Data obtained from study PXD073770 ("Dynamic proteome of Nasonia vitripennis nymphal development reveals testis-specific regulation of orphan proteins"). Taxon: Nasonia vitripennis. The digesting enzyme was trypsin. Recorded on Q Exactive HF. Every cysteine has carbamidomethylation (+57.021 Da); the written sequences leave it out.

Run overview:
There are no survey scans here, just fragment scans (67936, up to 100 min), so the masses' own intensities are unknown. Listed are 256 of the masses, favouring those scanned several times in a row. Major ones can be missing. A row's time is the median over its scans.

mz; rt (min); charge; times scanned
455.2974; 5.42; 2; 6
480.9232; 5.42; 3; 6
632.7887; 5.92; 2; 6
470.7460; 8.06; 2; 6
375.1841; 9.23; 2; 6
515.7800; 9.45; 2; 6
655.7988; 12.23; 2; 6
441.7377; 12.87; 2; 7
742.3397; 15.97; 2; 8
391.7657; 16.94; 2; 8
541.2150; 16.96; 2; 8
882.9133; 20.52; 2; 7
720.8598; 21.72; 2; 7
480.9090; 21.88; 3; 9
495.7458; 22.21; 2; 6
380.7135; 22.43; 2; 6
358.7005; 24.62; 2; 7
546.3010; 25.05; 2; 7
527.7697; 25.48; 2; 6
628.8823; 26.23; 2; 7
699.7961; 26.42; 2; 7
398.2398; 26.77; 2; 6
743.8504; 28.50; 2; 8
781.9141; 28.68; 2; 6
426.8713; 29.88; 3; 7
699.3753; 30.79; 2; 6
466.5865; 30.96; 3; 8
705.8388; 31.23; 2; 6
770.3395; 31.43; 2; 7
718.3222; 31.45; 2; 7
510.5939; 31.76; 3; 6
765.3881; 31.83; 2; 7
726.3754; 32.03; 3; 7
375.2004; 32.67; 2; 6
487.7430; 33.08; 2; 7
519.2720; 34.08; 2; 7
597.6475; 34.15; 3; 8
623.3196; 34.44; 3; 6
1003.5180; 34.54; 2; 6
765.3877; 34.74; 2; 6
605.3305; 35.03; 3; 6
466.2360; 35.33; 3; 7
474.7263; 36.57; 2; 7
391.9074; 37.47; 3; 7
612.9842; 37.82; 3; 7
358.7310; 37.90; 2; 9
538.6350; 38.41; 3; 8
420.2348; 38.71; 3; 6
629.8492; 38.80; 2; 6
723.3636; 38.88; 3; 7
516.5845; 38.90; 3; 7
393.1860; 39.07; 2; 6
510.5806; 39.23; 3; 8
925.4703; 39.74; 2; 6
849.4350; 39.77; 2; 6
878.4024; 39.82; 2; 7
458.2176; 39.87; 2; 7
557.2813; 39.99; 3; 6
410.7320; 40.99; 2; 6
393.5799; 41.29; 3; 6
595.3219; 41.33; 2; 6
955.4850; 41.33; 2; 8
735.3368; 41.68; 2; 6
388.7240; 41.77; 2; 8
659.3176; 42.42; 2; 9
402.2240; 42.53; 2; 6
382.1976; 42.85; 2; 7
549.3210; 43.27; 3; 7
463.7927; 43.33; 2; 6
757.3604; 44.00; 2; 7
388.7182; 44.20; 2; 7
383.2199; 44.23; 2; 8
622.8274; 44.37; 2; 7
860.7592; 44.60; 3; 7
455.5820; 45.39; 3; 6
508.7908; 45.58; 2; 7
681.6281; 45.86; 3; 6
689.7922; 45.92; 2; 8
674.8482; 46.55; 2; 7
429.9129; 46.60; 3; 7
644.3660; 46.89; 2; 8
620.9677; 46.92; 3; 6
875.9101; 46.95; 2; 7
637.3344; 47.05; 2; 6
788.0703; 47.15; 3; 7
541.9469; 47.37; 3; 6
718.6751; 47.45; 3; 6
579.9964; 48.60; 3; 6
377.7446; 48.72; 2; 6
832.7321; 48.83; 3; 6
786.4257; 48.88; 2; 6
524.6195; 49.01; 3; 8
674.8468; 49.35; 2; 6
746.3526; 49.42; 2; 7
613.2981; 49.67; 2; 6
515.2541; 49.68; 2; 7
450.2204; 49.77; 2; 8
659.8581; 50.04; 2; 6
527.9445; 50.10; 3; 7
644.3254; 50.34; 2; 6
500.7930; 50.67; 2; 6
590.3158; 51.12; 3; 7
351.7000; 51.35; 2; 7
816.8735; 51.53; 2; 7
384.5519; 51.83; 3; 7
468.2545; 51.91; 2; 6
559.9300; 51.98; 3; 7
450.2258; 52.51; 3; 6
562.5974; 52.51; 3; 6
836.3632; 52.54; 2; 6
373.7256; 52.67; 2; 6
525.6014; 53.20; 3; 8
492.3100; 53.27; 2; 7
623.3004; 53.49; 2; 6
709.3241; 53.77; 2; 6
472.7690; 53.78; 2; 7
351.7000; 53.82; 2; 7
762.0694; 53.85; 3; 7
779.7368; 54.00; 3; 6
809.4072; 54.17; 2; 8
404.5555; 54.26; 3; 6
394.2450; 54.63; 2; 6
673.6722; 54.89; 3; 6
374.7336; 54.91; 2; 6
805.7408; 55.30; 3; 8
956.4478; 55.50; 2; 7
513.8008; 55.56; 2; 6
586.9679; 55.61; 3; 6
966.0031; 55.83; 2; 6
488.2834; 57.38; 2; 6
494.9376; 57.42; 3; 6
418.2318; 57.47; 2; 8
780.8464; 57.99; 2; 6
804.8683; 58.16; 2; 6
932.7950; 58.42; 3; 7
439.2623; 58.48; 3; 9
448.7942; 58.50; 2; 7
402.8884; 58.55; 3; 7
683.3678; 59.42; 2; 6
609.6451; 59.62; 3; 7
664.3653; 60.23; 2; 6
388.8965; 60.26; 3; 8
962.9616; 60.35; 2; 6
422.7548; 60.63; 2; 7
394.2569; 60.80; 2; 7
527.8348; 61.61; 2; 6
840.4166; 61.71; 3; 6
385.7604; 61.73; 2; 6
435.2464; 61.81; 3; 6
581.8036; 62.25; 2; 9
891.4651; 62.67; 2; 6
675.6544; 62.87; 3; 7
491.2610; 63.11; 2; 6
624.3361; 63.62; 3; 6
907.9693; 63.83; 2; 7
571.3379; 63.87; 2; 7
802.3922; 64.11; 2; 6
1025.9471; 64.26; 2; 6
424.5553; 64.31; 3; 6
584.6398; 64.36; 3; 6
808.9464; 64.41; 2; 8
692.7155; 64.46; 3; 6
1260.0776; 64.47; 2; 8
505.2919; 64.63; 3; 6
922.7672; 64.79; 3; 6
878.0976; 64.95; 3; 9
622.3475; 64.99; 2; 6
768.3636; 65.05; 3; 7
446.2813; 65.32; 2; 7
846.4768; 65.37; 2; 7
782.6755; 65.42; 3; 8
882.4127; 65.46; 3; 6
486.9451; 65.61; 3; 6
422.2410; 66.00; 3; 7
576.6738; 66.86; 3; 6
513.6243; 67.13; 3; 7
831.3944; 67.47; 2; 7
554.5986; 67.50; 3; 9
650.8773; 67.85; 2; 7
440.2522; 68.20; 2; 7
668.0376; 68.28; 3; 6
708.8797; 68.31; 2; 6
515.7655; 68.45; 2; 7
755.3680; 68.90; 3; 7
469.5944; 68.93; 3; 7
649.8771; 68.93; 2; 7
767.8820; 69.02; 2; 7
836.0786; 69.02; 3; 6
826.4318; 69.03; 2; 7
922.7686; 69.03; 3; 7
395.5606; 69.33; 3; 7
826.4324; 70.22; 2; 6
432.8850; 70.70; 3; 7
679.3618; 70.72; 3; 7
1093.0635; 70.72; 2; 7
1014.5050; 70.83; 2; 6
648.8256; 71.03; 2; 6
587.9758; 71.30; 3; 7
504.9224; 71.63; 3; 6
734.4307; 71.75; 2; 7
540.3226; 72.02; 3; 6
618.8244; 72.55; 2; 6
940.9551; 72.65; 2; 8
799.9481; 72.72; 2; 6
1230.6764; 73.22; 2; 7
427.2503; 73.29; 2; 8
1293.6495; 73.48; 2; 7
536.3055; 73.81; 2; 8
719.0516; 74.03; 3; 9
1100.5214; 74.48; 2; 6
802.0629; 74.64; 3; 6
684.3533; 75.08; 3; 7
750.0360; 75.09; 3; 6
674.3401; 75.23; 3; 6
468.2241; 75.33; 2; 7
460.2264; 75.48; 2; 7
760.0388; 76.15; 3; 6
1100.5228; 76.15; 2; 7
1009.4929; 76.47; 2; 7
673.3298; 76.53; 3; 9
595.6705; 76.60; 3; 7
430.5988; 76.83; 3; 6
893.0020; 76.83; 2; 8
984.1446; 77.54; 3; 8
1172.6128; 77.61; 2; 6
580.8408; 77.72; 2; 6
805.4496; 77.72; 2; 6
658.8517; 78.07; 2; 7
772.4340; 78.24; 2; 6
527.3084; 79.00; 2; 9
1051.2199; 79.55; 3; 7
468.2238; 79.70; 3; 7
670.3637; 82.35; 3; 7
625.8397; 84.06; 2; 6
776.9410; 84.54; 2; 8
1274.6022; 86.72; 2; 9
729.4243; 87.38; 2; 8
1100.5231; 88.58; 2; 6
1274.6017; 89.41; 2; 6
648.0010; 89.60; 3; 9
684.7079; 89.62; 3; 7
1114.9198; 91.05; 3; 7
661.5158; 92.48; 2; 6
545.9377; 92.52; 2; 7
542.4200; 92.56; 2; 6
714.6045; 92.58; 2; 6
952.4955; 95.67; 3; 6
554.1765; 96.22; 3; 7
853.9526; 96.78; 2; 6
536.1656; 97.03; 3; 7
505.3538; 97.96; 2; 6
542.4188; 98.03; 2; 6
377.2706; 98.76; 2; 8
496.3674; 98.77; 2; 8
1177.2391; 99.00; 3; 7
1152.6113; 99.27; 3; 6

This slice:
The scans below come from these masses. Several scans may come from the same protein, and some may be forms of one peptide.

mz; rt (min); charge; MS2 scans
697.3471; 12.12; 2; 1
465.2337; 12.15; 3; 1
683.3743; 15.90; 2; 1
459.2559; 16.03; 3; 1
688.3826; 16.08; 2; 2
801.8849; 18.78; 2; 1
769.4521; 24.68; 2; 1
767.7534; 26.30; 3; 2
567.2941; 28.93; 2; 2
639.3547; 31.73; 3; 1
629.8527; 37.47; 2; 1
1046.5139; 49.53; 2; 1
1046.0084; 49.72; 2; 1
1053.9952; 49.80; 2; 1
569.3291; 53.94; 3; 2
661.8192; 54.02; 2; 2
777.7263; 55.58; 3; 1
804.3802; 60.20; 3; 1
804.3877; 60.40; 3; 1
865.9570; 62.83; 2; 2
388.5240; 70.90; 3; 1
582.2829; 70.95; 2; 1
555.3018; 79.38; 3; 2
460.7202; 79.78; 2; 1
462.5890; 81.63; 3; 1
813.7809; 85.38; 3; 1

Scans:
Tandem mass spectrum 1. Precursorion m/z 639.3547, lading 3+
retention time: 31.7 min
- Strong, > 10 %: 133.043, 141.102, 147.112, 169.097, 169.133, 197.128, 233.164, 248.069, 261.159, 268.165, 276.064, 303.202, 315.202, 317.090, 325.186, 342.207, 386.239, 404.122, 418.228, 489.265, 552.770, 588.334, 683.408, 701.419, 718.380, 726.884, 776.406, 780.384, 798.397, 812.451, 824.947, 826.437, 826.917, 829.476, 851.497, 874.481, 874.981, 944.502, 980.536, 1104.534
Peaks accounted for: 147.112 is y1 | 315.202 is y3 | 386.239 is y4 | 683.408 is y7 | 342.207 is y7^2+ | 851.497 is y9 | 980.536 is y10 | 726.884 is y14^2+ | 824.947 is y16^2+ | 874.481 is y17^2+ | 169.097 is b2 | 268.165 is b3 | 718.380 is y14-NH3^2+ | 141.102 is a2 | 169.133 is int. PV-CO | 197.128 is int. PV | 325.186 is int. PVQ | 874.981 is y17^2+ isotope
Match: APVPVQESKEPAPTVAPAK (0.99)

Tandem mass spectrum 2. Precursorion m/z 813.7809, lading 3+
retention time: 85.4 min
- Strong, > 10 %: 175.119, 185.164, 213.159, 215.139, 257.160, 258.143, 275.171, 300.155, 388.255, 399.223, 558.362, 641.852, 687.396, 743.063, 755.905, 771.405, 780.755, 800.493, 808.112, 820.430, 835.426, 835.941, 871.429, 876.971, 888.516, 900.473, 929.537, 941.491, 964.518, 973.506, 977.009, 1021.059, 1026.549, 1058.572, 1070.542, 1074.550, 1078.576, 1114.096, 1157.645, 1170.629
Peaks accounted for: 275.171 is y2 | 388.255 is y3 | 558.362 is y5 | 687.396 is y6 | 800.493 is y7 | 929.537 is y8 | 1058.572 is y9 | 1157.645 is y10 | 835.941 is y14^2+ | 900.473 is y15^2+ | 964.518 is y16^2+ | 1021.059 is y17^2+ | 1078.576 is y18^2+ | 1114.096 is y19^2+ | 743.063 is y19^3+ | 1170.629 is y20^2+ | 780.755 is y20^3+ | 213.159 is b2 | 399.223 is b4 | 641.852 is b11^2+ | 755.905 is b13^2+ | 820.430 is b14^2+ | 876.971 is b15^2+ | 941.491 is b16^2+ | 977.009 is b17^2+ | 1026.549 is b18^2+ | 257.160 is y2-H2O | 258.143 is y2-NH3 | 185.164 is a2 | 808.112 is precursor-NH3^3+ | 300.155 is int. LAD
Match: VLADLKEEREVVEEIEAVLQK (0.99)

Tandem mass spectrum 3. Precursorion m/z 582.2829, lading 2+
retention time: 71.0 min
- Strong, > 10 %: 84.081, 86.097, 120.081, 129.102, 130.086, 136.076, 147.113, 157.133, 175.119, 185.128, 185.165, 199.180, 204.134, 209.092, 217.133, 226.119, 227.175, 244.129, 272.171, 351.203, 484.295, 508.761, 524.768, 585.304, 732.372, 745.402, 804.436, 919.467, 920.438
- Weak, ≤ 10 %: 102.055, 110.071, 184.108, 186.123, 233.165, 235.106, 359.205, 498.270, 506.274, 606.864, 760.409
Peaks accounted for: 147.113 is y1 | 204.134 is y2 | 351.203 is y3 | 498.270 is y4 | 585.304 is y5 | 732.372 is y6 | 920.438 is y8 | 524.768 is y9^2+ | 244.129 is b2 | 129.102 is y1-H2O | 130.086 is y1-NH3 | 186.123 is y2-H2O | 226.119 is b2-H2O | 84.081 is K-NH3 immonium | 120.081 is F immonium
Match: DKGMFSFFGK (0.99)

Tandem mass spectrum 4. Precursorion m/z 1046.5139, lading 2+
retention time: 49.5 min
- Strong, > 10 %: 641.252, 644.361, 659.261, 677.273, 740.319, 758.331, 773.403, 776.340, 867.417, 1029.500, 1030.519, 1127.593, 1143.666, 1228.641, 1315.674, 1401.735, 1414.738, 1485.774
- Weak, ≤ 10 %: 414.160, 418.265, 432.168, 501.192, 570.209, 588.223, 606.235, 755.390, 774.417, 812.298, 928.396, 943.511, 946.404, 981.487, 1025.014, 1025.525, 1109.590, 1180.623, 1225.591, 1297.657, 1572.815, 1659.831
Peaks accounted for: 418.265 is y4 | 644.361 is y6 | 773.403 is y7 | 943.511 is y9 | 1127.593 is y11 | 1228.641 is y12 | 1315.674 is y13 | 1414.738 is y14 | 1485.774 is y15 | 1572.815 is y16 | 1659.831 is y17 | 432.168 is b5 | 606.235 is b7 | 677.273 is b8 | 776.340 is b9 | 755.390 is y7-H2O | 1109.590 is y11-H2O | 1297.657 is y13-H2O | 414.160 is b5-H2O | 501.192 is b6-H2O | 588.223 is b7-H2O | 659.261 is b8-H2O | 758.331 is b9-H2O | 946.404 is b11-H2O
Match: GGTTDSSAVSTPSGIEPESAIK isolated at M+1 (0.99)

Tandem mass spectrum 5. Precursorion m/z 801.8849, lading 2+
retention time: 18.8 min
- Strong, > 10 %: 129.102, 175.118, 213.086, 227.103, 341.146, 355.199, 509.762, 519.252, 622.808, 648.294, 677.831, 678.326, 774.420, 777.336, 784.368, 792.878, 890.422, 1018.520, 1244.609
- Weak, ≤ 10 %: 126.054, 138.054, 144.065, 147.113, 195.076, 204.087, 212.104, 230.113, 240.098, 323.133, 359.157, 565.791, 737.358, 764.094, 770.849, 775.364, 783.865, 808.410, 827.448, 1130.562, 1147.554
Peaks accounted for: 175.118 is y1 | 519.252 is y4 | 648.294 is y5 | 777.336 is y6 | 890.422 is y7 | 1018.520 is y8 | 509.762 is y8^2+ | 1147.554 is y9 | 1244.609 is y10 | 622.808 is y10^2+ | 737.358 is y12^2+ | 359.157 is b3 | 677.831 is y11-H2O^2+ | 678.326 is y11-NH3^2+ | 213.086 is b2-H2O | 341.146 is b3-H2O | 808.410 is b7-H2O | 792.878 is precursor-H2O^2+ | 212.104 is int. TQ-H2O | 227.103 is int. PE | 230.113 is int. TQ | 355.199 is int. PEK
Match: ETQPEKLEESQER (0.99)

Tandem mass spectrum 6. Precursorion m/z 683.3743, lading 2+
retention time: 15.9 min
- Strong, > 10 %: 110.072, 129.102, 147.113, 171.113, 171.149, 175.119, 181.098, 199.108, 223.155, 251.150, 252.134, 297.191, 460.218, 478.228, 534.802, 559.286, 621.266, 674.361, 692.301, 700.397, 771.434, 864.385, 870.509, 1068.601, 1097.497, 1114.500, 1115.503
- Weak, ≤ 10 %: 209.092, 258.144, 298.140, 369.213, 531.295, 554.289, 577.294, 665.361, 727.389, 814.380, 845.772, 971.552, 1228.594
Peaks accounted for: 147.113 is y1 | 700.397 is y6 | 771.434 is y7 | 870.509 is y8 | 971.552 is y9 | 1068.601 is y10 | 534.802 is y10^2+ | 298.140 is b3 | 129.102 is y1-H2O | 258.144 is y2-NH3 | 209.092 is b2-H2O | 478.228 is b5-H2O | 577.294 is b6-H2O | 199.108 is a2 | 674.361 is precursor-H2O^2+ | 171.113 is int. VA | 297.191 is int. PAK | 369.213 is int. APTV | 554.289 is int. PAKEQ
Match: EPAPTVAPAKEQK (0.99)

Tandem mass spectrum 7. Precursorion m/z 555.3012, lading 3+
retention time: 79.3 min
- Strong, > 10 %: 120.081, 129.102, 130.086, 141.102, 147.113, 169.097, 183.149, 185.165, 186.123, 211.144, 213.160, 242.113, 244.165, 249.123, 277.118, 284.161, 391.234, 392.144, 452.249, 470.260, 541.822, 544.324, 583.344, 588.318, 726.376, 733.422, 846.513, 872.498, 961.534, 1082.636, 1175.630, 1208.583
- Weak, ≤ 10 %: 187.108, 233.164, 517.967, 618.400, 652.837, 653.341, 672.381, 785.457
Peaks accounted for: 147.113 is y1 | 244.165 is y2 | 391.234 is y3 | 618.400 is y5 | 733.422 is y6 | 846.513 is y7 | 961.534 is y8 | 1175.630 is y10 | 588.318 is y10^2+ | 652.837 is y11^2+ | 726.376 is y12^2+ | 213.160 is b2 | 129.102 is y1-H2O | 130.086 is y1-NH3 | 185.165 is a2 | 249.123 is int. FE-CO | 277.118 is int. FE | 392.144 is int. FED | 120.081 is F immonium | 653.341 is y11^2+ isotope
Match: VIFEDVDIDKVFPK (0.99)

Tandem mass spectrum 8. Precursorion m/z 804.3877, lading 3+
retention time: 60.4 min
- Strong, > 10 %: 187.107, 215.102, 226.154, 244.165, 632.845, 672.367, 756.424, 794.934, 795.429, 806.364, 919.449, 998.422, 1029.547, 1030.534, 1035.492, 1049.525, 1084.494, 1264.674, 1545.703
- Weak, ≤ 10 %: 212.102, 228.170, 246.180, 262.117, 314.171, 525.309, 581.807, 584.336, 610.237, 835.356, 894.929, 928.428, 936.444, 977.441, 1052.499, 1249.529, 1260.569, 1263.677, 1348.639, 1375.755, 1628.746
Peaks accounted for: 244.165 is y2 | 1049.525 is y9 | 581.807 is y10^2+ | 894.929 is y16^2+ | 215.102 is b2 | 314.171 is b3 | 835.356 is b7 | 1249.529 is b11 | 977.441 is b17^2+ | 1084.494 is b19^2+ | 226.154 is y2-H2O | 936.444 is y17-H3PO4^2+ | 1035.492 is b19-H3PO4^2+ | 187.107 is a2 | 228.170 is int. VK
Match: DVVKT(+79.97)PDEVADLPVHEEVDPK (0.90)

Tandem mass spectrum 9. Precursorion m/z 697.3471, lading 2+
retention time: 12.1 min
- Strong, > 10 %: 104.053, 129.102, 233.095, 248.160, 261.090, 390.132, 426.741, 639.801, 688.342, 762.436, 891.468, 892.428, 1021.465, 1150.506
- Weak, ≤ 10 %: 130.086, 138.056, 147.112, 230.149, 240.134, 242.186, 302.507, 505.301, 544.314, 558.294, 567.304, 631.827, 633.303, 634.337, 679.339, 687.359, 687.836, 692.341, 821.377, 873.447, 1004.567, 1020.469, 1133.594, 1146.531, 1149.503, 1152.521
Peaks accounted for: 147.112 is y1 | 248.160 is y2 | 505.301 is y4 | 634.337 is y5 | 762.436 is y6 | 891.468 is y7 | 1004.567 is y8 | 1133.594 is y9 | 567.304 is y9^2+ | 631.827 is y10^2+ | 261.090 is b2 | 390.132 is b3 | 1146.531 is b9 | 129.102 is y1-H2O | 130.086 is y1-NH3 | 230.149 is y2-H2O | 558.294 is y9-H2O^2+ | 233.095 is a2 | 688.342 is precursor-H2O^2+ | 104.053 is M immonium
Match: MEELEKEKETK (0.99)

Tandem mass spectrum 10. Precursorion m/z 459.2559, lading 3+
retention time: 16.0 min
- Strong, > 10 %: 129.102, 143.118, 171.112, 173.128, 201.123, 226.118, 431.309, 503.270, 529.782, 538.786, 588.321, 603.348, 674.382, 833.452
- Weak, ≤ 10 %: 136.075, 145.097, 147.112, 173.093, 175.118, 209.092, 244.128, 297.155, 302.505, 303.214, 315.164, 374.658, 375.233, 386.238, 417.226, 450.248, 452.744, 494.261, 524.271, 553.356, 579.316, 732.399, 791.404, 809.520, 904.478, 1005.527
Peaks accounted for: 147.112 is y1 | 303.214 is y2 | 431.309 is y3 | 603.348 is y5 | 732.399 is y6 | 833.452 is y7 | 417.226 is y7^2+ | 904.478 is y8 | 452.744 is y8^2+ | 1005.527 is y9 | 503.270 is y9^2+ | 538.786 is y10^2+ | 588.321 is y11^2+ | 201.123 is b2 | 129.102 is y1-H2O | 494.261 is y9-H2O^2+ | 529.782 is y10-H2O^2+ | 579.316 is y11-H2O^2+ | 173.128 is a2 | 143.118 is int. VA-CO | 145.097 is int. AT-CO | 171.112 is int. VA | 173.093 is int. AT | 244.128 is int. DK
Match: SLVATATEGDKRK (0.99)

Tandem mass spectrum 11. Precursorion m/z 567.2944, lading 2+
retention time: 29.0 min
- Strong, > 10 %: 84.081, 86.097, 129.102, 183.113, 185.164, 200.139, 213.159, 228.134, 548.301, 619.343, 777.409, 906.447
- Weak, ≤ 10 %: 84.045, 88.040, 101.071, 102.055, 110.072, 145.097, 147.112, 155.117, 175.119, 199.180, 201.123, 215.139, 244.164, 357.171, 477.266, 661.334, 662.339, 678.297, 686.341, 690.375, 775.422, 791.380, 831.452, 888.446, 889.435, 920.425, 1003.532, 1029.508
Peaks accounted for: 147.112 is y1 | 477.266 is y5 | 548.301 is y6 | 619.343 is y7 | 690.375 is y8 | 777.409 is y9 | 906.447 is y10 | 228.134 is b2 | 357.171 is b3 | 129.102 is y1-H2O | 888.446 is y10-H2O | 889.435 is y10-NH3 | 200.139 is a2 | 84.045 is E-H2O immonium | 84.081 is K-NH3 immonium | 86.097 is L/I immonium | 102.055 is E immonium
Match: NIESAAASAATK (0.99)

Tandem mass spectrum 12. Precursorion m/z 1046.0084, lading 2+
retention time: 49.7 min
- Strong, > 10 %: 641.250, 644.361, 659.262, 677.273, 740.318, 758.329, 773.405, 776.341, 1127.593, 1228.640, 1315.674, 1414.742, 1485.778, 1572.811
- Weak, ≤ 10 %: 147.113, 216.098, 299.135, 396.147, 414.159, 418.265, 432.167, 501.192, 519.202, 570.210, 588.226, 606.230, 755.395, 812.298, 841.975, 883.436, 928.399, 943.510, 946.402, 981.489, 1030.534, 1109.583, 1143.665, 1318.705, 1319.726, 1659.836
Peaks accounted for: 147.113 is y1 | 418.265 is y4 | 644.361 is y6 | 773.405 is y7 | 943.510 is y9 | 1030.534 is y10 | 1127.593 is y11 | 1228.640 is y12 | 1315.674 is y13 | 1414.742 is y14 | 1485.778 is y15 | 1572.811 is y16 | 1659.836 is y17 | 216.098 is b3 | 432.167 is b5 | 519.202 is b6 | 606.230 is b7 | 677.273 is b8 | 776.341 is b9 | 755.395 is y7-H2O | 1109.583 is y11-H2O | 299.135 is b4-H2O | 414.159 is b5-H2O | 501.192 is b6-H2O | 588.226 is b7-H2O | 659.262 is b8-H2O | 758.329 is b9-H2O | 946.402 is b11-H2O
Match: GGTTDSSAVSTPSGIEPESAIK (0.99)

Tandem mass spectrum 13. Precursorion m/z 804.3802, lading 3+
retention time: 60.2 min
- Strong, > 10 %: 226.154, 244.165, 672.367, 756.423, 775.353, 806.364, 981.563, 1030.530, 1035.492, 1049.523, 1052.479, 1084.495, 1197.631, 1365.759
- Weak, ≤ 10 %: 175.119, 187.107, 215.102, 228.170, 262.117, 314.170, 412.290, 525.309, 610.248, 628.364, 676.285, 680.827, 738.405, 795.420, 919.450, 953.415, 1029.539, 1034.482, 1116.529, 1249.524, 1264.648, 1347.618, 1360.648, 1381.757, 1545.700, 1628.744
Same precursor as scan 8 and at about the same time. Recurring here: that scan's b2, b3, b11, b19^2+, y2 and y9.
Peaks accounted for: 244.165 is y2 | 1049.523 is y9 | 215.102 is b2 | 314.170 is b3 | 1249.524 is b11 | 1084.495 is b19^2+ | 226.154 is y2-H2O | 1264.648 is b12-H3PO4 | 187.107 is a2
Match: DVVKT(+79.97)PDEVADLPVHEEVDPK (0.80)

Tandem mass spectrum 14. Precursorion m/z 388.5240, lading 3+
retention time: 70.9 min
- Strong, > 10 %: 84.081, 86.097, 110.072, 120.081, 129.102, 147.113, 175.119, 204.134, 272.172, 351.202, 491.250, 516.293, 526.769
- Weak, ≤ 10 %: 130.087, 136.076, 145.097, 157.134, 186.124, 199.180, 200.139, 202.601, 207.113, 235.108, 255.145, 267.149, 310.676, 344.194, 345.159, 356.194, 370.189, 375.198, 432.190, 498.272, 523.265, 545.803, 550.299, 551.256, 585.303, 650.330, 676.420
The same neutral mass as scan 3, in a different charge state and at about the same time. Shared peaks include that scan's y1, y2, y3, y4 and y5.
Peaks accounted for: 147.113 is y1 | 204.134 is y2 | 351.202 is y3 | 498.272 is y4 | 585.303 is y5 | 432.190 is b4 | 129.102 is y1-H2O | 130.087 is y1-NH3 | 186.124 is y2-H2O | 84.081 is K-NH3 immonium | 120.081 is F immonium
Match: DKGMFSFFGK (0.99)

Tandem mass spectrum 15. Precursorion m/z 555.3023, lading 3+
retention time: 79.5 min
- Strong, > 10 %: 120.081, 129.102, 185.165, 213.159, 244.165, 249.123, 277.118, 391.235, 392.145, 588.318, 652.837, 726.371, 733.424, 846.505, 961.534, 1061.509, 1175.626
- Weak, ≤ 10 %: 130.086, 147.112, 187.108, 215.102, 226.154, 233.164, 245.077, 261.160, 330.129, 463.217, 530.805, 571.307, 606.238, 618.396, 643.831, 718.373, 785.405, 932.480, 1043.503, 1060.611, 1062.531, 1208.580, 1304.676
Same precursor as scan 7 and at about the same time. Recurring here: scan 7's y5, y6, y7, y8, y10, y10^2+, y11^2+ and y12^2+.
Peaks accounted for: 147.112 is y1 | 244.165 is y2 | 391.235 is y3 | 618.396 is y5 | 733.424 is y6 | 846.505 is y7 | 961.534 is y8 | 1060.611 is y9 | 530.805 is y9^2+ | 1175.626 is y10 | 588.318 is y10^2+ | 1304.676 is y11 | 652.837 is y11^2+ | 726.371 is y12^2+ | 213.159 is b2 | 129.102 is y1-H2O | 130.086 is y1-NH3 | 226.154 is y2-H2O | 643.831 is y11-H2O^2+ | 185.165 is a2 | 187.108 is int. DV-CO | 215.102 is int. DV | 233.164 is int. IF-CO | 245.077 is int. ED | 249.123 is int. FE-CO | 261.160 is int. IF | 277.118 is int. FE | 330.129 is int. DVD | 392.145 is int. FED | 120.081 is F immonium
Match: VIFEDVDIDKVFPK (0.99)

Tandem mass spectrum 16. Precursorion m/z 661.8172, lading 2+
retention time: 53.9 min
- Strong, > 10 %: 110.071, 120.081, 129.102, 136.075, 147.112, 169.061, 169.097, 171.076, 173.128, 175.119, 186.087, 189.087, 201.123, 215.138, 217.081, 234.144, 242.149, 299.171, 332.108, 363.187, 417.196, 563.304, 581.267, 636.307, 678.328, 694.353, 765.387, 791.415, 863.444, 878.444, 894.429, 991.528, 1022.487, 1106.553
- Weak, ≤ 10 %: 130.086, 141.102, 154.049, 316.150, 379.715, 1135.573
Peaks accounted for: 147.112 is y1 | 234.144 is y2 | 363.187 is y3 | 563.304 is y5 | 678.328 is y6 | 791.415 is y7 | 878.444 is y8 | 991.528 is y9 | 1106.553 is y10 | 217.081 is b2 | 332.108 is b3 | 129.102 is y1-H2O | 130.086 is y1-NH3 | 189.087 is a2 | 173.128 is int. IS-CO | 201.123 is int. IS | 316.150 is int. DIS | 417.196 is int. SIES
Match: SEDISLDSIESK (0.99)
Looks chimeric with: GQLQEALENYR/2 at m/z 660.83, with 175.119 is y1 | 186.087 is b2 | 299.171 is b3 | 581.267 is y4 | 694.353 is y5 | 765.387 is y6 | 894.429 is y7 | 1022.487 is y8 | 1135.573 is y9

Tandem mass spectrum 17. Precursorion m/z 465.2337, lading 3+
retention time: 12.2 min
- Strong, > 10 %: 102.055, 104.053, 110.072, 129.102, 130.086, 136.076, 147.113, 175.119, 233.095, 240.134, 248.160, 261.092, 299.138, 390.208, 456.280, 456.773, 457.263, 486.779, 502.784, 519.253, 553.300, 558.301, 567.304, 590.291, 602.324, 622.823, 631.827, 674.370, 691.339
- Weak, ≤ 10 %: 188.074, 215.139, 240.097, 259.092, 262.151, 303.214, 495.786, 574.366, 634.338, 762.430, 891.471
Same neutral mass as scan 9, at another charge and at about the same time. The peaks in common include scan 9's b2, y1, y2, y5, y6, y7, y9^2+ and y10^2+.
Peaks accounted for: 147.113 is y1 | 248.160 is y2 | 634.338 is y5 | 762.430 is y6 | 891.471 is y7 | 502.784 is y8^2+ | 567.304 is y9^2+ | 631.827 is y10^2+ | 261.092 is b2 | 129.102 is y1-H2O | 130.086 is y1-NH3 | 558.301 is y9-H2O^2+ | 622.823 is y10-H2O^2+ | 233.095 is a2 | 102.055 is E immonium | 104.053 is M immonium
Match: MEELEKEKETK (0.99)
Looks chimeric with: IKEEAETAEQSR/3 at m/z 464.23, with 175.119 is y1 | 262.151 is y2 | 390.208 is y3 | 519.253 is y4 | 590.291 is y5 | 691.339 is y6

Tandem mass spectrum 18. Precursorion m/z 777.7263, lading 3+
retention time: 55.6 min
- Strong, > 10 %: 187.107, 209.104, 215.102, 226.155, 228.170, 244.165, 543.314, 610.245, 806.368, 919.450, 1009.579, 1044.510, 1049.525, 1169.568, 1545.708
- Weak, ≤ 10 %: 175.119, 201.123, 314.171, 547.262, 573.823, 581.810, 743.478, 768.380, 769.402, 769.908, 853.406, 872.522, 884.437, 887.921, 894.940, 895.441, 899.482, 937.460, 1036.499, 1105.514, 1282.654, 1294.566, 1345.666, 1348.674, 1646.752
Compared with scan 8, the neutral mass is about 79.98 Da lighter. The peaks in common include scan 8's b2, b3, y2, y9, y10^2+ and y16^2+. Shifted by that mass, divided by the ion's charge: scan 8's b11 to 1169.568, b17^2+ to 937.460, b19^2+ to 1044.510.
Peaks accounted for: 244.165 is y2 | 853.406 is y7 | 1049.525 is y9 | 581.810 is y10^2+ | 1348.674 is y12 | 894.940 is y16^2+ | 215.102 is b2 | 314.171 is b3 | 543.314 is b5 | 884.437 is b8 | 1169.568 is b11 | 1282.654 is b12 | 937.460 is b17^2+ | 1044.510 is b19^2+ | 226.155 is y2-H2O | 187.107 is a2 | 228.170 is int. VK | 895.441 is y16^2+ isotope
Match: DVVKTPDEVADLPVHEEVDPK (0.99)

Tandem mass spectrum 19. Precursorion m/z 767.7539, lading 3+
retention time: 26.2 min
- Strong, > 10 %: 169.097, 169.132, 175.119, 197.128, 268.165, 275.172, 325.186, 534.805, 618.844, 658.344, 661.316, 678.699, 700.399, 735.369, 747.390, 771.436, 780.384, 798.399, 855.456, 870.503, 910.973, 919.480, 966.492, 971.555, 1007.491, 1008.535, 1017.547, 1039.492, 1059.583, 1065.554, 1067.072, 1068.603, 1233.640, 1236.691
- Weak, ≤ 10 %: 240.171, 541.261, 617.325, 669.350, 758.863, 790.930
Against scan 1, the neutral mass is about 385.20 Da heavier. The peaks in common include scan 1's b2 and b3. Shifted by that mass, divided by the ion's charge: scan 1's y3 to 700.399 (y6 here), y4 to 771.436 (y7 here), y7 to 1068.603 (y10 here), y7^2+ to 534.805 (y10^2+ here), y9 to 1236.691 (y12 here).
Peaks accounted for: 275.172 is y2 | 700.399 is y6 | 771.436 is y7 | 870.503 is y8 | 971.555 is y9 | 1068.603 is y10 | 534.805 is y10^2+ | 1236.691 is y12 | 618.844 is y12^2+ | 790.930 is y15^2+ | 855.456 is y16^2+ | 919.480 is y17^2+ | 1017.547 is y19^2+ | 678.699 is y19^3+ | 1067.072 is y20^2+ | 169.097 is b2 | 268.165 is b3 | 1065.554 is b10 | 1233.640 is b12 | 617.325 is b12^2+ | 910.973 is y17-NH3^2+ | 1008.535 is y19-H2O^2+ | 240.171 is a3 | 169.132 is int. PV-CO | 197.128 is int. PV | 325.186 is int. PVQ | 541.261 is int. PVQES | 669.350 is int. PVQESK
Match: APVPVQESKEPAPTVAPAKEQK (0.99)

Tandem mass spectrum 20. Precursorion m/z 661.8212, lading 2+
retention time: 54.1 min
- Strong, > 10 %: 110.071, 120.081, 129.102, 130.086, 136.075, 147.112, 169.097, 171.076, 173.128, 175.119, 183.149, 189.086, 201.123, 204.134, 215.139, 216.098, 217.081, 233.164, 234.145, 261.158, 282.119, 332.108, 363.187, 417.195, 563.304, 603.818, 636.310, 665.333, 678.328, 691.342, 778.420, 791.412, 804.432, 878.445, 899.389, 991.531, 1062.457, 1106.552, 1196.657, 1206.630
Same precursor as scan 16 and at about the same time. Recurring here: that scan's y2, y3, y5, y6, y7, y8, y9 and y10.
Peaks accounted for: 147.112 is y1 | 234.145 is y2 | 363.187 is y3 | 563.304 is y5 | 678.328 is y6 | 791.412 is y7 | 878.445 is y8 | 991.531 is y9 | 1106.552 is y10 | 217.081 is b2 | 332.108 is b3 | 129.102 is y1-H2O | 130.086 is y1-NH3 | 189.086 is a2 | 173.128 is int. IS-CO | 201.123 is int. IS | 417.195 is int. SIES
Match: SEDISLDSIESK (0.99)

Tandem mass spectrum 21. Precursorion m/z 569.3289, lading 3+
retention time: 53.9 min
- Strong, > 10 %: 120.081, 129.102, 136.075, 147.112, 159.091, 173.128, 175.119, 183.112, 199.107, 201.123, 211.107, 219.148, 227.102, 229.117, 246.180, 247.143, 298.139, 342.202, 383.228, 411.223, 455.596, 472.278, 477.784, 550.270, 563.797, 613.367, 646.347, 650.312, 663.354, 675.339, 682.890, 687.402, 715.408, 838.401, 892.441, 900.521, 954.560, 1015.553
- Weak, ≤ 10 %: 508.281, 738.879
Peaks accounted for: 147.112 is y1 | 246.180 is y2 | 472.278 is y4 | 687.402 is y6 | 954.560 is y9 | 477.784 is y9^2+ | 682.890 is y13^2+ | 455.596 is y13^3+ | 229.117 is b2 | 342.202 is b3 | 129.102 is y1-H2O | 211.107 is b2-H2O | 201.123 is a2 | 298.139 is int. PEA | 411.223 is int. IPEA
Match: EVIPEALPAVSKPEVK (0.90)

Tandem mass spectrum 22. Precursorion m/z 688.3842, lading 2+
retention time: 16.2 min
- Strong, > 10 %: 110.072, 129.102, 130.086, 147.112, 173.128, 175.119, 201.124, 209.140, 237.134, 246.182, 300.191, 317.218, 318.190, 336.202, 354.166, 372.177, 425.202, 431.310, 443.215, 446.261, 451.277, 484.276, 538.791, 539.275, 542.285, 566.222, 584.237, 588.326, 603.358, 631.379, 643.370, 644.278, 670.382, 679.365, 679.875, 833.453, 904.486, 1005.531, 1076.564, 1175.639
The same neutral mass as scan 10, at another charge and at about the same time. Shared peaks include scan 10's y1, y3, y5, y7, y8, y9, y10^2+ and y11^2+.
Peaks accounted for: 147.112 is y1 | 431.310 is y3 | 603.358 is y5 | 833.453 is y7 | 904.486 is y8 | 1005.531 is y9 | 1076.564 is y10 | 538.791 is y10^2+ | 1175.639 is y11 | 588.326 is y11^2+ | 201.124 is b2 | 300.191 is b3 | 129.102 is y1-H2O | 130.086 is y1-NH3 | 173.128 is a2 | 679.365 is precursor-H2O^2+ | 679.875 is precursor-NH3^2+
Match: SLVATATEGDKRK (0.90)

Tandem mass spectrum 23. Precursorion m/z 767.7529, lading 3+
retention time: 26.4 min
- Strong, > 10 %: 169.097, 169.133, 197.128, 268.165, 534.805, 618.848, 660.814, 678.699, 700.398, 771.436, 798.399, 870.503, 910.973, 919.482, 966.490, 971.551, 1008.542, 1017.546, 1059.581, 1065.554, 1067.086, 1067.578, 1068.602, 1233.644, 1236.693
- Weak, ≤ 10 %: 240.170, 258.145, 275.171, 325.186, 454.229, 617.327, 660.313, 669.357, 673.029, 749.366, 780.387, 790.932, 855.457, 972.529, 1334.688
The same precursor as scan 19 and at about the same time. Shared peaks include scan 19's y12, y12^2+, y15^2+, y16^2+, y17^2+, y19^2+, y19^3+ and y20^2+.
Peaks accounted for: 275.171 is y2 | 700.398 is y6 | 771.436 is y7 | 870.503 is y8 | 971.551 is y9 | 1068.602 is y10 | 534.805 is y10^2+ | 1236.693 is y12 | 618.848 is y12^2+ | 790.932 is y15^2+ | 855.457 is y16^2+ | 919.482 is y17^2+ | 1017.546 is y19^2+ | 678.699 is y19^3+ | 1067.086 is y20^2+ | 169.097 is b2 | 268.165 is b3 | 1065.554 is b10 | 1233.644 is b12 | 617.327 is b12^2+ | 258.145 is y2-NH3 | 910.973 is y17-NH3^2+ | 1008.542 is y19-H2O^2+ | 240.170 is a3 | 169.133 is int. PV-CO | 197.128 is int. PV | 325.186 is int. PVQ | 454.229 is int. PVQE | 669.357 is int. PVQESK | 1067.578 is y20^2+ isotope
Match: APVPVQESKEPAPTVAPAKEQK (0.99)

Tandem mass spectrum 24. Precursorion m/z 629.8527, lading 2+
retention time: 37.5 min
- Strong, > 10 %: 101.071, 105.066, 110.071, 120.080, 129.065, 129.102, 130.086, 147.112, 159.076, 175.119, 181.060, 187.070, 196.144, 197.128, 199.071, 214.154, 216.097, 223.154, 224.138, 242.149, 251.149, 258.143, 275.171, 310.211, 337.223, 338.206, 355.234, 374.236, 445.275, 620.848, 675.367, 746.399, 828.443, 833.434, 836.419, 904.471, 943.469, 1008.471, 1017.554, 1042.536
Peaks accounted for: 147.112 is y1 | 275.171 is y2 | 374.236 is y3 | 445.275 is y4 | 675.367 is y6 | 746.399 is y7 | 833.434 is y8 | 904.471 is y9 | 1017.554 is y10 | 242.149 is b2 | 355.234 is b3 | 129.102 is y1-H2O | 130.086 is y1-NH3 | 258.143 is y2-NH3 | 224.138 is b2-H2O | 337.223 is b3-H2O | 338.206 is b3-NH3 | 101.071 is a1 | 214.154 is a2 | 620.848 is precursor-H2O^2+ | 159.076 is int. AS
Match: QIIASATEAVQK (0.99)

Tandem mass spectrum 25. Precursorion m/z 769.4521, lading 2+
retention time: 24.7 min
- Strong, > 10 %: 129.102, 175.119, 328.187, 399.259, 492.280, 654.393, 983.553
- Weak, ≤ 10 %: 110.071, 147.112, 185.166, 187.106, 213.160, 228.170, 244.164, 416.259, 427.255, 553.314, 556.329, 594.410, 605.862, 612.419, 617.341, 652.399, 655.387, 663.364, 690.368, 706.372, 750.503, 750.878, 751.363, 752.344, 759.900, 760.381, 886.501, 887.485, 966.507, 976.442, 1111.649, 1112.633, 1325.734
Peaks accounted for: 175.119 is y1 | 416.259 is y4 | 553.314 is y5 | 886.501 is y8 | 983.553 is y9 | 492.280 is y9^2+ | 1111.649 is y10 | 556.329 is y10^2+ | 605.862 is y11^2+ | 1325.734 is y12 | 213.160 is b2 | 328.187 is b3 | 427.255 is b4 | 652.399 is b6 | 185.166 is a2 | 399.259 is a4 | 228.170 is int. VK | 110.071 is H immonium
Match: VLDVKPPVHHGIAR (0.99)

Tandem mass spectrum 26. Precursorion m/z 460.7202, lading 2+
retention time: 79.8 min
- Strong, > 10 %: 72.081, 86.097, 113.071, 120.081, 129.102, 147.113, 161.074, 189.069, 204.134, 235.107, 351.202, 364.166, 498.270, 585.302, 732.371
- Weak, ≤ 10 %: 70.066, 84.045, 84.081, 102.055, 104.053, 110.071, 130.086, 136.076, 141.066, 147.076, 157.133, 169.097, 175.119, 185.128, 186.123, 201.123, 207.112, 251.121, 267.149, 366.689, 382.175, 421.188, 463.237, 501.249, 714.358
Compared with scan 14, this peptide measures about 243.12 Da lighter. Shared peaks include scan 14's y1, y2, y3, y4 and y5. Shifted by that mass: that scan's b4 to 189.069 (b2 here).
Peaks accounted for: 147.113 is y1 | 204.134 is y2 | 351.202 is y3 | 498.270 is y4 | 585.302 is y5 | 732.371 is y6 | 366.689 is y6^2+ | 189.069 is b2 | 129.102 is y1-H2O | 130.086 is y1-NH3 | 186.123 is y2-H2O | 714.358 is y6-H2O | 161.074 is a2 | 207.112 is int. FS-CO | 235.107 is int. FS | 364.166 is int. FSF-H2O | 382.175 is int. FSF | 84.081 is K-NH3 immonium | 104.053 is M immonium | 120.081 is F immonium
Match: GMFSFFGK (0.99)

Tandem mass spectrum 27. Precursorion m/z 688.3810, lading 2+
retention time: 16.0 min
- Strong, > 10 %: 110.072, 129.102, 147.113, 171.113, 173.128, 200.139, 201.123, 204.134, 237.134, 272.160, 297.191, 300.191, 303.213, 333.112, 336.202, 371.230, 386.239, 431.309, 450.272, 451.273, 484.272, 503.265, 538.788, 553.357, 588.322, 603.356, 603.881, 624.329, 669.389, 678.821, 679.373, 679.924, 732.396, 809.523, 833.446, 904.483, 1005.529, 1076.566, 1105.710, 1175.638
Same neutral mass as scan 10, in a different charge state and at about the same time. The peaks in common include scan 10's y5, y6, y7, y8, y9, y9^2+, y10^2+ and y11^2+.
Peaks accounted for: 147.113 is y1 | 303.213 is y2 | 431.309 is y3 | 603.356 is y5 | 732.396 is y6 | 833.446 is y7 | 904.483 is y8 | 1005.529 is y9 | 503.265 is y9^2+ | 1076.566 is y10 | 538.788 is y10^2+ | 1175.638 is y11 | 588.322 is y11^2+ | 201.123 is b2 | 300.191 is b3 | 371.230 is b4 | 129.102 is y1-H2O | 173.128 is a2 | 679.373 is precursor-H2O^2+ | 171.113 is int. VA | 272.160 is int. VAT
Match: SLVATATEGDKRK (0.99)

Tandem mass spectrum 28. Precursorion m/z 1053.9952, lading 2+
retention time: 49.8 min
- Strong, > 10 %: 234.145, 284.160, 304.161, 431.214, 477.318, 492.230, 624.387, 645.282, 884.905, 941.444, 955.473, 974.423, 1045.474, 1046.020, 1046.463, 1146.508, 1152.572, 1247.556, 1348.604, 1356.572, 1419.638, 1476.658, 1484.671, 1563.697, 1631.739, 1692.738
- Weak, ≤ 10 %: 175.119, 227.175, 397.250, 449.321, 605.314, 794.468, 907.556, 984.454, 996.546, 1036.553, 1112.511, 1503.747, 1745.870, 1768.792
Peaks accounted for: 175.119 is y1 | 304.161 is y2 | 645.282 is y5 | 974.423 is y8 | 1146.508 is y10 | 1247.556 is y11 | 1348.604 is y12 | 1419.638 is y13 | 1476.658 is y14 | 1563.697 is y15 | 1692.738 is y16 | 284.160 is b3-H2O | 431.214 is int. STLE
Match: ISTLESGATTTAPTMPEDER (0.99)
Looks chimeric with: IILHFKEDQSEYLEESK/2 at m/z 1054.53, with 227.175 is b2 | 234.145 is y2 | 477.318 is b4 | 492.230 is y4 | 605.314 is y5 | 624.387 is b5 | 984.454 is y8 | 996.546 is b8 | 1112.511 is y9 | 1356.572 is y11 | 1484.671 is y12 | 1503.747 is b12 | 1631.739 is y13 | 1745.870 is b14 | 1768.792 is y14

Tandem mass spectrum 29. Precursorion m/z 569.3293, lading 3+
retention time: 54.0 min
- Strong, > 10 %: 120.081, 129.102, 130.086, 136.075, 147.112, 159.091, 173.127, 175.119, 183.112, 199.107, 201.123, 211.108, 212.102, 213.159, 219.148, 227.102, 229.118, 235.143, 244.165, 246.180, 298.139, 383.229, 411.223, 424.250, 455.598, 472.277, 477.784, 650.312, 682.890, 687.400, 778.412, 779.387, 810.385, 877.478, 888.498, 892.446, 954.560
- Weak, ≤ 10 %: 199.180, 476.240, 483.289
The same precursor as scan 21 and at about the same time. Shared peaks include scan 21's y1, y2, y4, y6, y9, y9^2+, y13^2+ and y13^3+.
Peaks accounted for: 147.112 is y1 | 246.180 is y2 | 472.277 is y4 | 687.400 is y6 | 954.560 is y9 | 477.784 is y9^2+ | 682.890 is y13^2+ | 455.598 is y13^3+ | 229.118 is b2 | 129.102 is y1-H2O | 130.086 is y1-NH3 | 211.108 is b2-H2O | 201.123 is a2 | 298.139 is int. PEA | 411.223 is int. IPEA | 483.289 is int. PAVSK
Match: EVIPEALPAVSKPEVK (0.90)

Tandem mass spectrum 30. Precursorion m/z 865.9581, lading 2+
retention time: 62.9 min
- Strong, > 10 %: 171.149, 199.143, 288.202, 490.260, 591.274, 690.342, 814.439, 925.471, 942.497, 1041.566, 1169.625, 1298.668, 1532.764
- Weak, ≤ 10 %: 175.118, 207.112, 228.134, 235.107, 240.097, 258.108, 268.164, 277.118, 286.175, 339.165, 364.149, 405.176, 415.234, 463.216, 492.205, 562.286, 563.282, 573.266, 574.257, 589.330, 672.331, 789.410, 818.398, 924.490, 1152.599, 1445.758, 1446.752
Peaks accounted for: 175.118 is y1 | 288.202 is y2 | 490.260 is y4 | 589.330 is y5 | 814.439 is y7 | 942.497 is y8 | 1041.566 is y9 | 1169.625 is y10 | 1298.668 is y11 | 1532.764 is y13 | 199.143 is b2 | 286.175 is b3 | 562.286 is b5 | 690.342 is b6 | 789.410 is b7 | 924.490 is y8-H2O | 925.471 is y8-NH3 | 1152.599 is y10-NH3 | 268.164 is b3-H2O | 415.234 is b4-H2O | 672.331 is b6-H2O | 171.149 is a2 | 207.112 is int. SF-CO | 228.134 is int. QV | 235.107 is int. SF | 240.097 is int. EQ-H2O | 258.108 is int. EQ | 277.118 is int. FE | 364.149 is int. SFE | 405.176 is int. FEQ | 463.216 is int. VSFE | 492.205 is int. SFEQ
Match: VVSFEQVQPQVSDIR (0.99)

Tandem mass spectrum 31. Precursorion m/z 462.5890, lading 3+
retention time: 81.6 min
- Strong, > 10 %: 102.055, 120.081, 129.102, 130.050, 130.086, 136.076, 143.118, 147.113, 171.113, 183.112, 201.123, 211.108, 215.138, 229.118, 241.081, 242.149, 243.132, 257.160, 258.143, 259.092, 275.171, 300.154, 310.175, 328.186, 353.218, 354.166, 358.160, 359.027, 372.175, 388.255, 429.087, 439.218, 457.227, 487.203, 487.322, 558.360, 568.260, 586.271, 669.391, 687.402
Against scan 2, the neutral mass is about 1053.58 Da lighter. Shared peaks include that scan's y2, y3, y5 and y6.
Peaks accounted for: 147.113 is y1 | 275.171 is y2 | 388.255 is y3 | 487.322 is y4 | 558.360 is y5 | 687.402 is y6 | 229.118 is b2 | 328.186 is b3 | 457.227 is b4 | 586.271 is b5 | 129.102 is y1-H2O | 130.086 is y1-NH3 | 257.160 is y2-H2O | 258.143 is y2-NH3 | 669.391 is y6-H2O | 211.108 is b2-H2O | 310.175 is b3-H2O | 439.218 is b4-H2O | 568.260 is b5-H2O | 102.055 is a1 | 201.123 is a2 | 143.118 is int. AV-CO | 171.113 is int. AV | 215.138 is int. EI-CO | 241.081 is int. EE-H2O | 242.149 is int. LQ | 243.132 is int. EI | 259.092 is int. EE | 300.154 is int. EAV | 354.166 is int. EEI-H2O | 358.160 is int. VEE | 372.175 is int. EEI
Match: EVVEEIEAVLQK (0.99)

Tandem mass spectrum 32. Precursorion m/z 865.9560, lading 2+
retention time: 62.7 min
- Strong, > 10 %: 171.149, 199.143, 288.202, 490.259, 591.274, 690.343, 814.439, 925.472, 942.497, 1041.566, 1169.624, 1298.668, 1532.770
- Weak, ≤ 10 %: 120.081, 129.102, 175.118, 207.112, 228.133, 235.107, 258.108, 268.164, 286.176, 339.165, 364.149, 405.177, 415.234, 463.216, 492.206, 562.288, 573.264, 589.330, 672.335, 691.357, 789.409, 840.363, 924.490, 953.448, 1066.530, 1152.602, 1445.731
The same precursor as scan 30 and at about the same time. The peaks in common include that scan's y4, y5, y7, y8, y9, y10, y11 and y13.
Peaks accounted for: 175.118 is y1 | 288.202 is y2 | 490.259 is y4 | 589.330 is y5 | 814.439 is y7 | 942.497 is y8 | 1041.566 is y9 | 1169.624 is y10 | 1298.668 is y11 | 1445.731 is y12 | 1532.770 is y13 | 199.143 is b2 | 286.176 is b3 | 562.288 is b5 | 690.343 is b6 | 789.409 is b7 | 924.490 is y8-H2O | 925.472 is y8-NH3 | 1152.602 is y10-NH3 | 268.164 is b3-H2O | 415.234 is b4-H2O | 672.335 is b6-H2O | 171.149 is a2 | 207.112 is int. SF-CO | 228.133 is int. QV | 235.107 is int. SF | 258.108 is int. EQ | 364.149 is int. SFE | 405.177 is int. FEQ | 463.216 is int. VSFE | 492.206 is int. SFEQ | 120.081 is F immonium
Match: VVSFEQVQPQVSDIR (0.99)

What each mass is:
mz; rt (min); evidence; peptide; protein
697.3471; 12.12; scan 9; MEELEKEKETK; Microtubule-associated protein futsch (A0A7M7HGD8)
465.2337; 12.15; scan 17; MEELEKEKETK; Microtubule-associated protein futsch (A0A7M7HGD8)
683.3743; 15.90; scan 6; EPAPTVAPAKEQK; Microtubule-associated protein futsch (A0A7M7HGD8)
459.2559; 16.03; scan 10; SLVATATEGDKRK; Microtubule-associated protein futsch (A0A7M7HGD8)
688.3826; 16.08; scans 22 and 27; SLVATATEGDKRK; Microtubule-associated protein futsch (A0A7M7HGD8)
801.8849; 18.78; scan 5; ETQPEKLEESQER; Microtubule-associated protein futsch (A0A7M7HGD8)
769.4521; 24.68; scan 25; VLDVKPPVHHGIAR; Microtubule-associated protein futsch (A0A7M7HGD8)
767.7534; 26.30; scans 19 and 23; APVPVQESKEPAPTVAPAKEQK; Microtubule-associated protein futsch (A0A7M7HGD8)
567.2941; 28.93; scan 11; NIESAAASAATK; Microtubule-associated protein futsch (A0A7M7HGD8)
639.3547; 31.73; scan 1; APVPVQESKEPAPTVAPAK; Microtubule-associated protein futsch (A0A7M7HGD8)
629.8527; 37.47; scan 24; QIIASATEAVQK; Microtubule-associated protein futsch (A0A7M7HGD8)
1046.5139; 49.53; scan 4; GGTTDSSAVSTPSGIEPESAIK isolated at M+1; Microtubule-associated protein futsch (A0A7M7HGD8)
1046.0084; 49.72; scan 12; GGTTDSSAVSTPSGIEPESAIK; Microtubule-associated protein futsch (A0A7M7HGD8)
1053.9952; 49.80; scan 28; ISTLESGATTTAPTMPEDER; Microtubule-associated protein futsch (A0A7M7HGD8)
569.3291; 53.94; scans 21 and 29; EVIPEALPAVSKPEVK; Microtubule-associated protein futsch (A0A7M7HGD8)
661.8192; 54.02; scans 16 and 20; SEDISLDSIESK; Microtubule-associated protein futsch (A0A7M7HGD8)
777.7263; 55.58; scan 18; DVVKTPDEVADLPVHEEVDPK; Microtubule-associated protein futsch (A0A7M7HGD8)
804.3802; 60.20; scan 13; DVVKT(+79.97)PDEVADLPVHEEVDPK (uncertain); Microtubule-associated protein futsch (A0A7M7HGD8), if the peptide is right
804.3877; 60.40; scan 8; DVVKT(+79.97)PDEVADLPVHEEVDPK; Microtubule-associated protein futsch (A0A7M7HGD8)
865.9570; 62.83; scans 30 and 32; VVSFEQVQPQVSDIR; Microtubule-associated protein futsch (A0A7M7HGD8)
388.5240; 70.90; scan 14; DKGMFSFFGK; Microtubule-associated protein futsch (A0A7M7HGD8)
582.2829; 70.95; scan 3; DKGMFSFFGK; Microtubule-associated protein futsch (A0A7M7HGD8)
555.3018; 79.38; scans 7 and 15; VIFEDVDIDKVFPK; Microtubule-associated protein futsch (A0A7M7HGD8)
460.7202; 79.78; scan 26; GMFSFFGK; Microtubule-associated protein futsch (A0A7M7HGD8)
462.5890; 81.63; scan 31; EVVEEIEAVLQK; Microtubule-associated protein futsch (A0A7M7HGD8)
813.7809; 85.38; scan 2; VLADLKEEREVVEEIEAVLQK; Microtubule-associated protein futsch (A0A7M7HGD8)

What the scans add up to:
- Scans 1, 2, 3, 4, 5, 6, 7, 8, 9, 10, 11, 12, 14, 15, 16, 17, 18, 19, 20, 21, 22, 23, 24, 25, 26, 27, 28, 29, 30, 31 and 32: 20 peptides of Microtubule-associated protein futsch (A0A7M7HGD8). These scans cover residues 766-777, 833-854, 864-896, 1029-1041, 1059-1070, 1109-1141, 1171-1221, 1225-1267, 1311-1324 and 1332-1346 of its 5421 residues. Scan 13 may belong here too.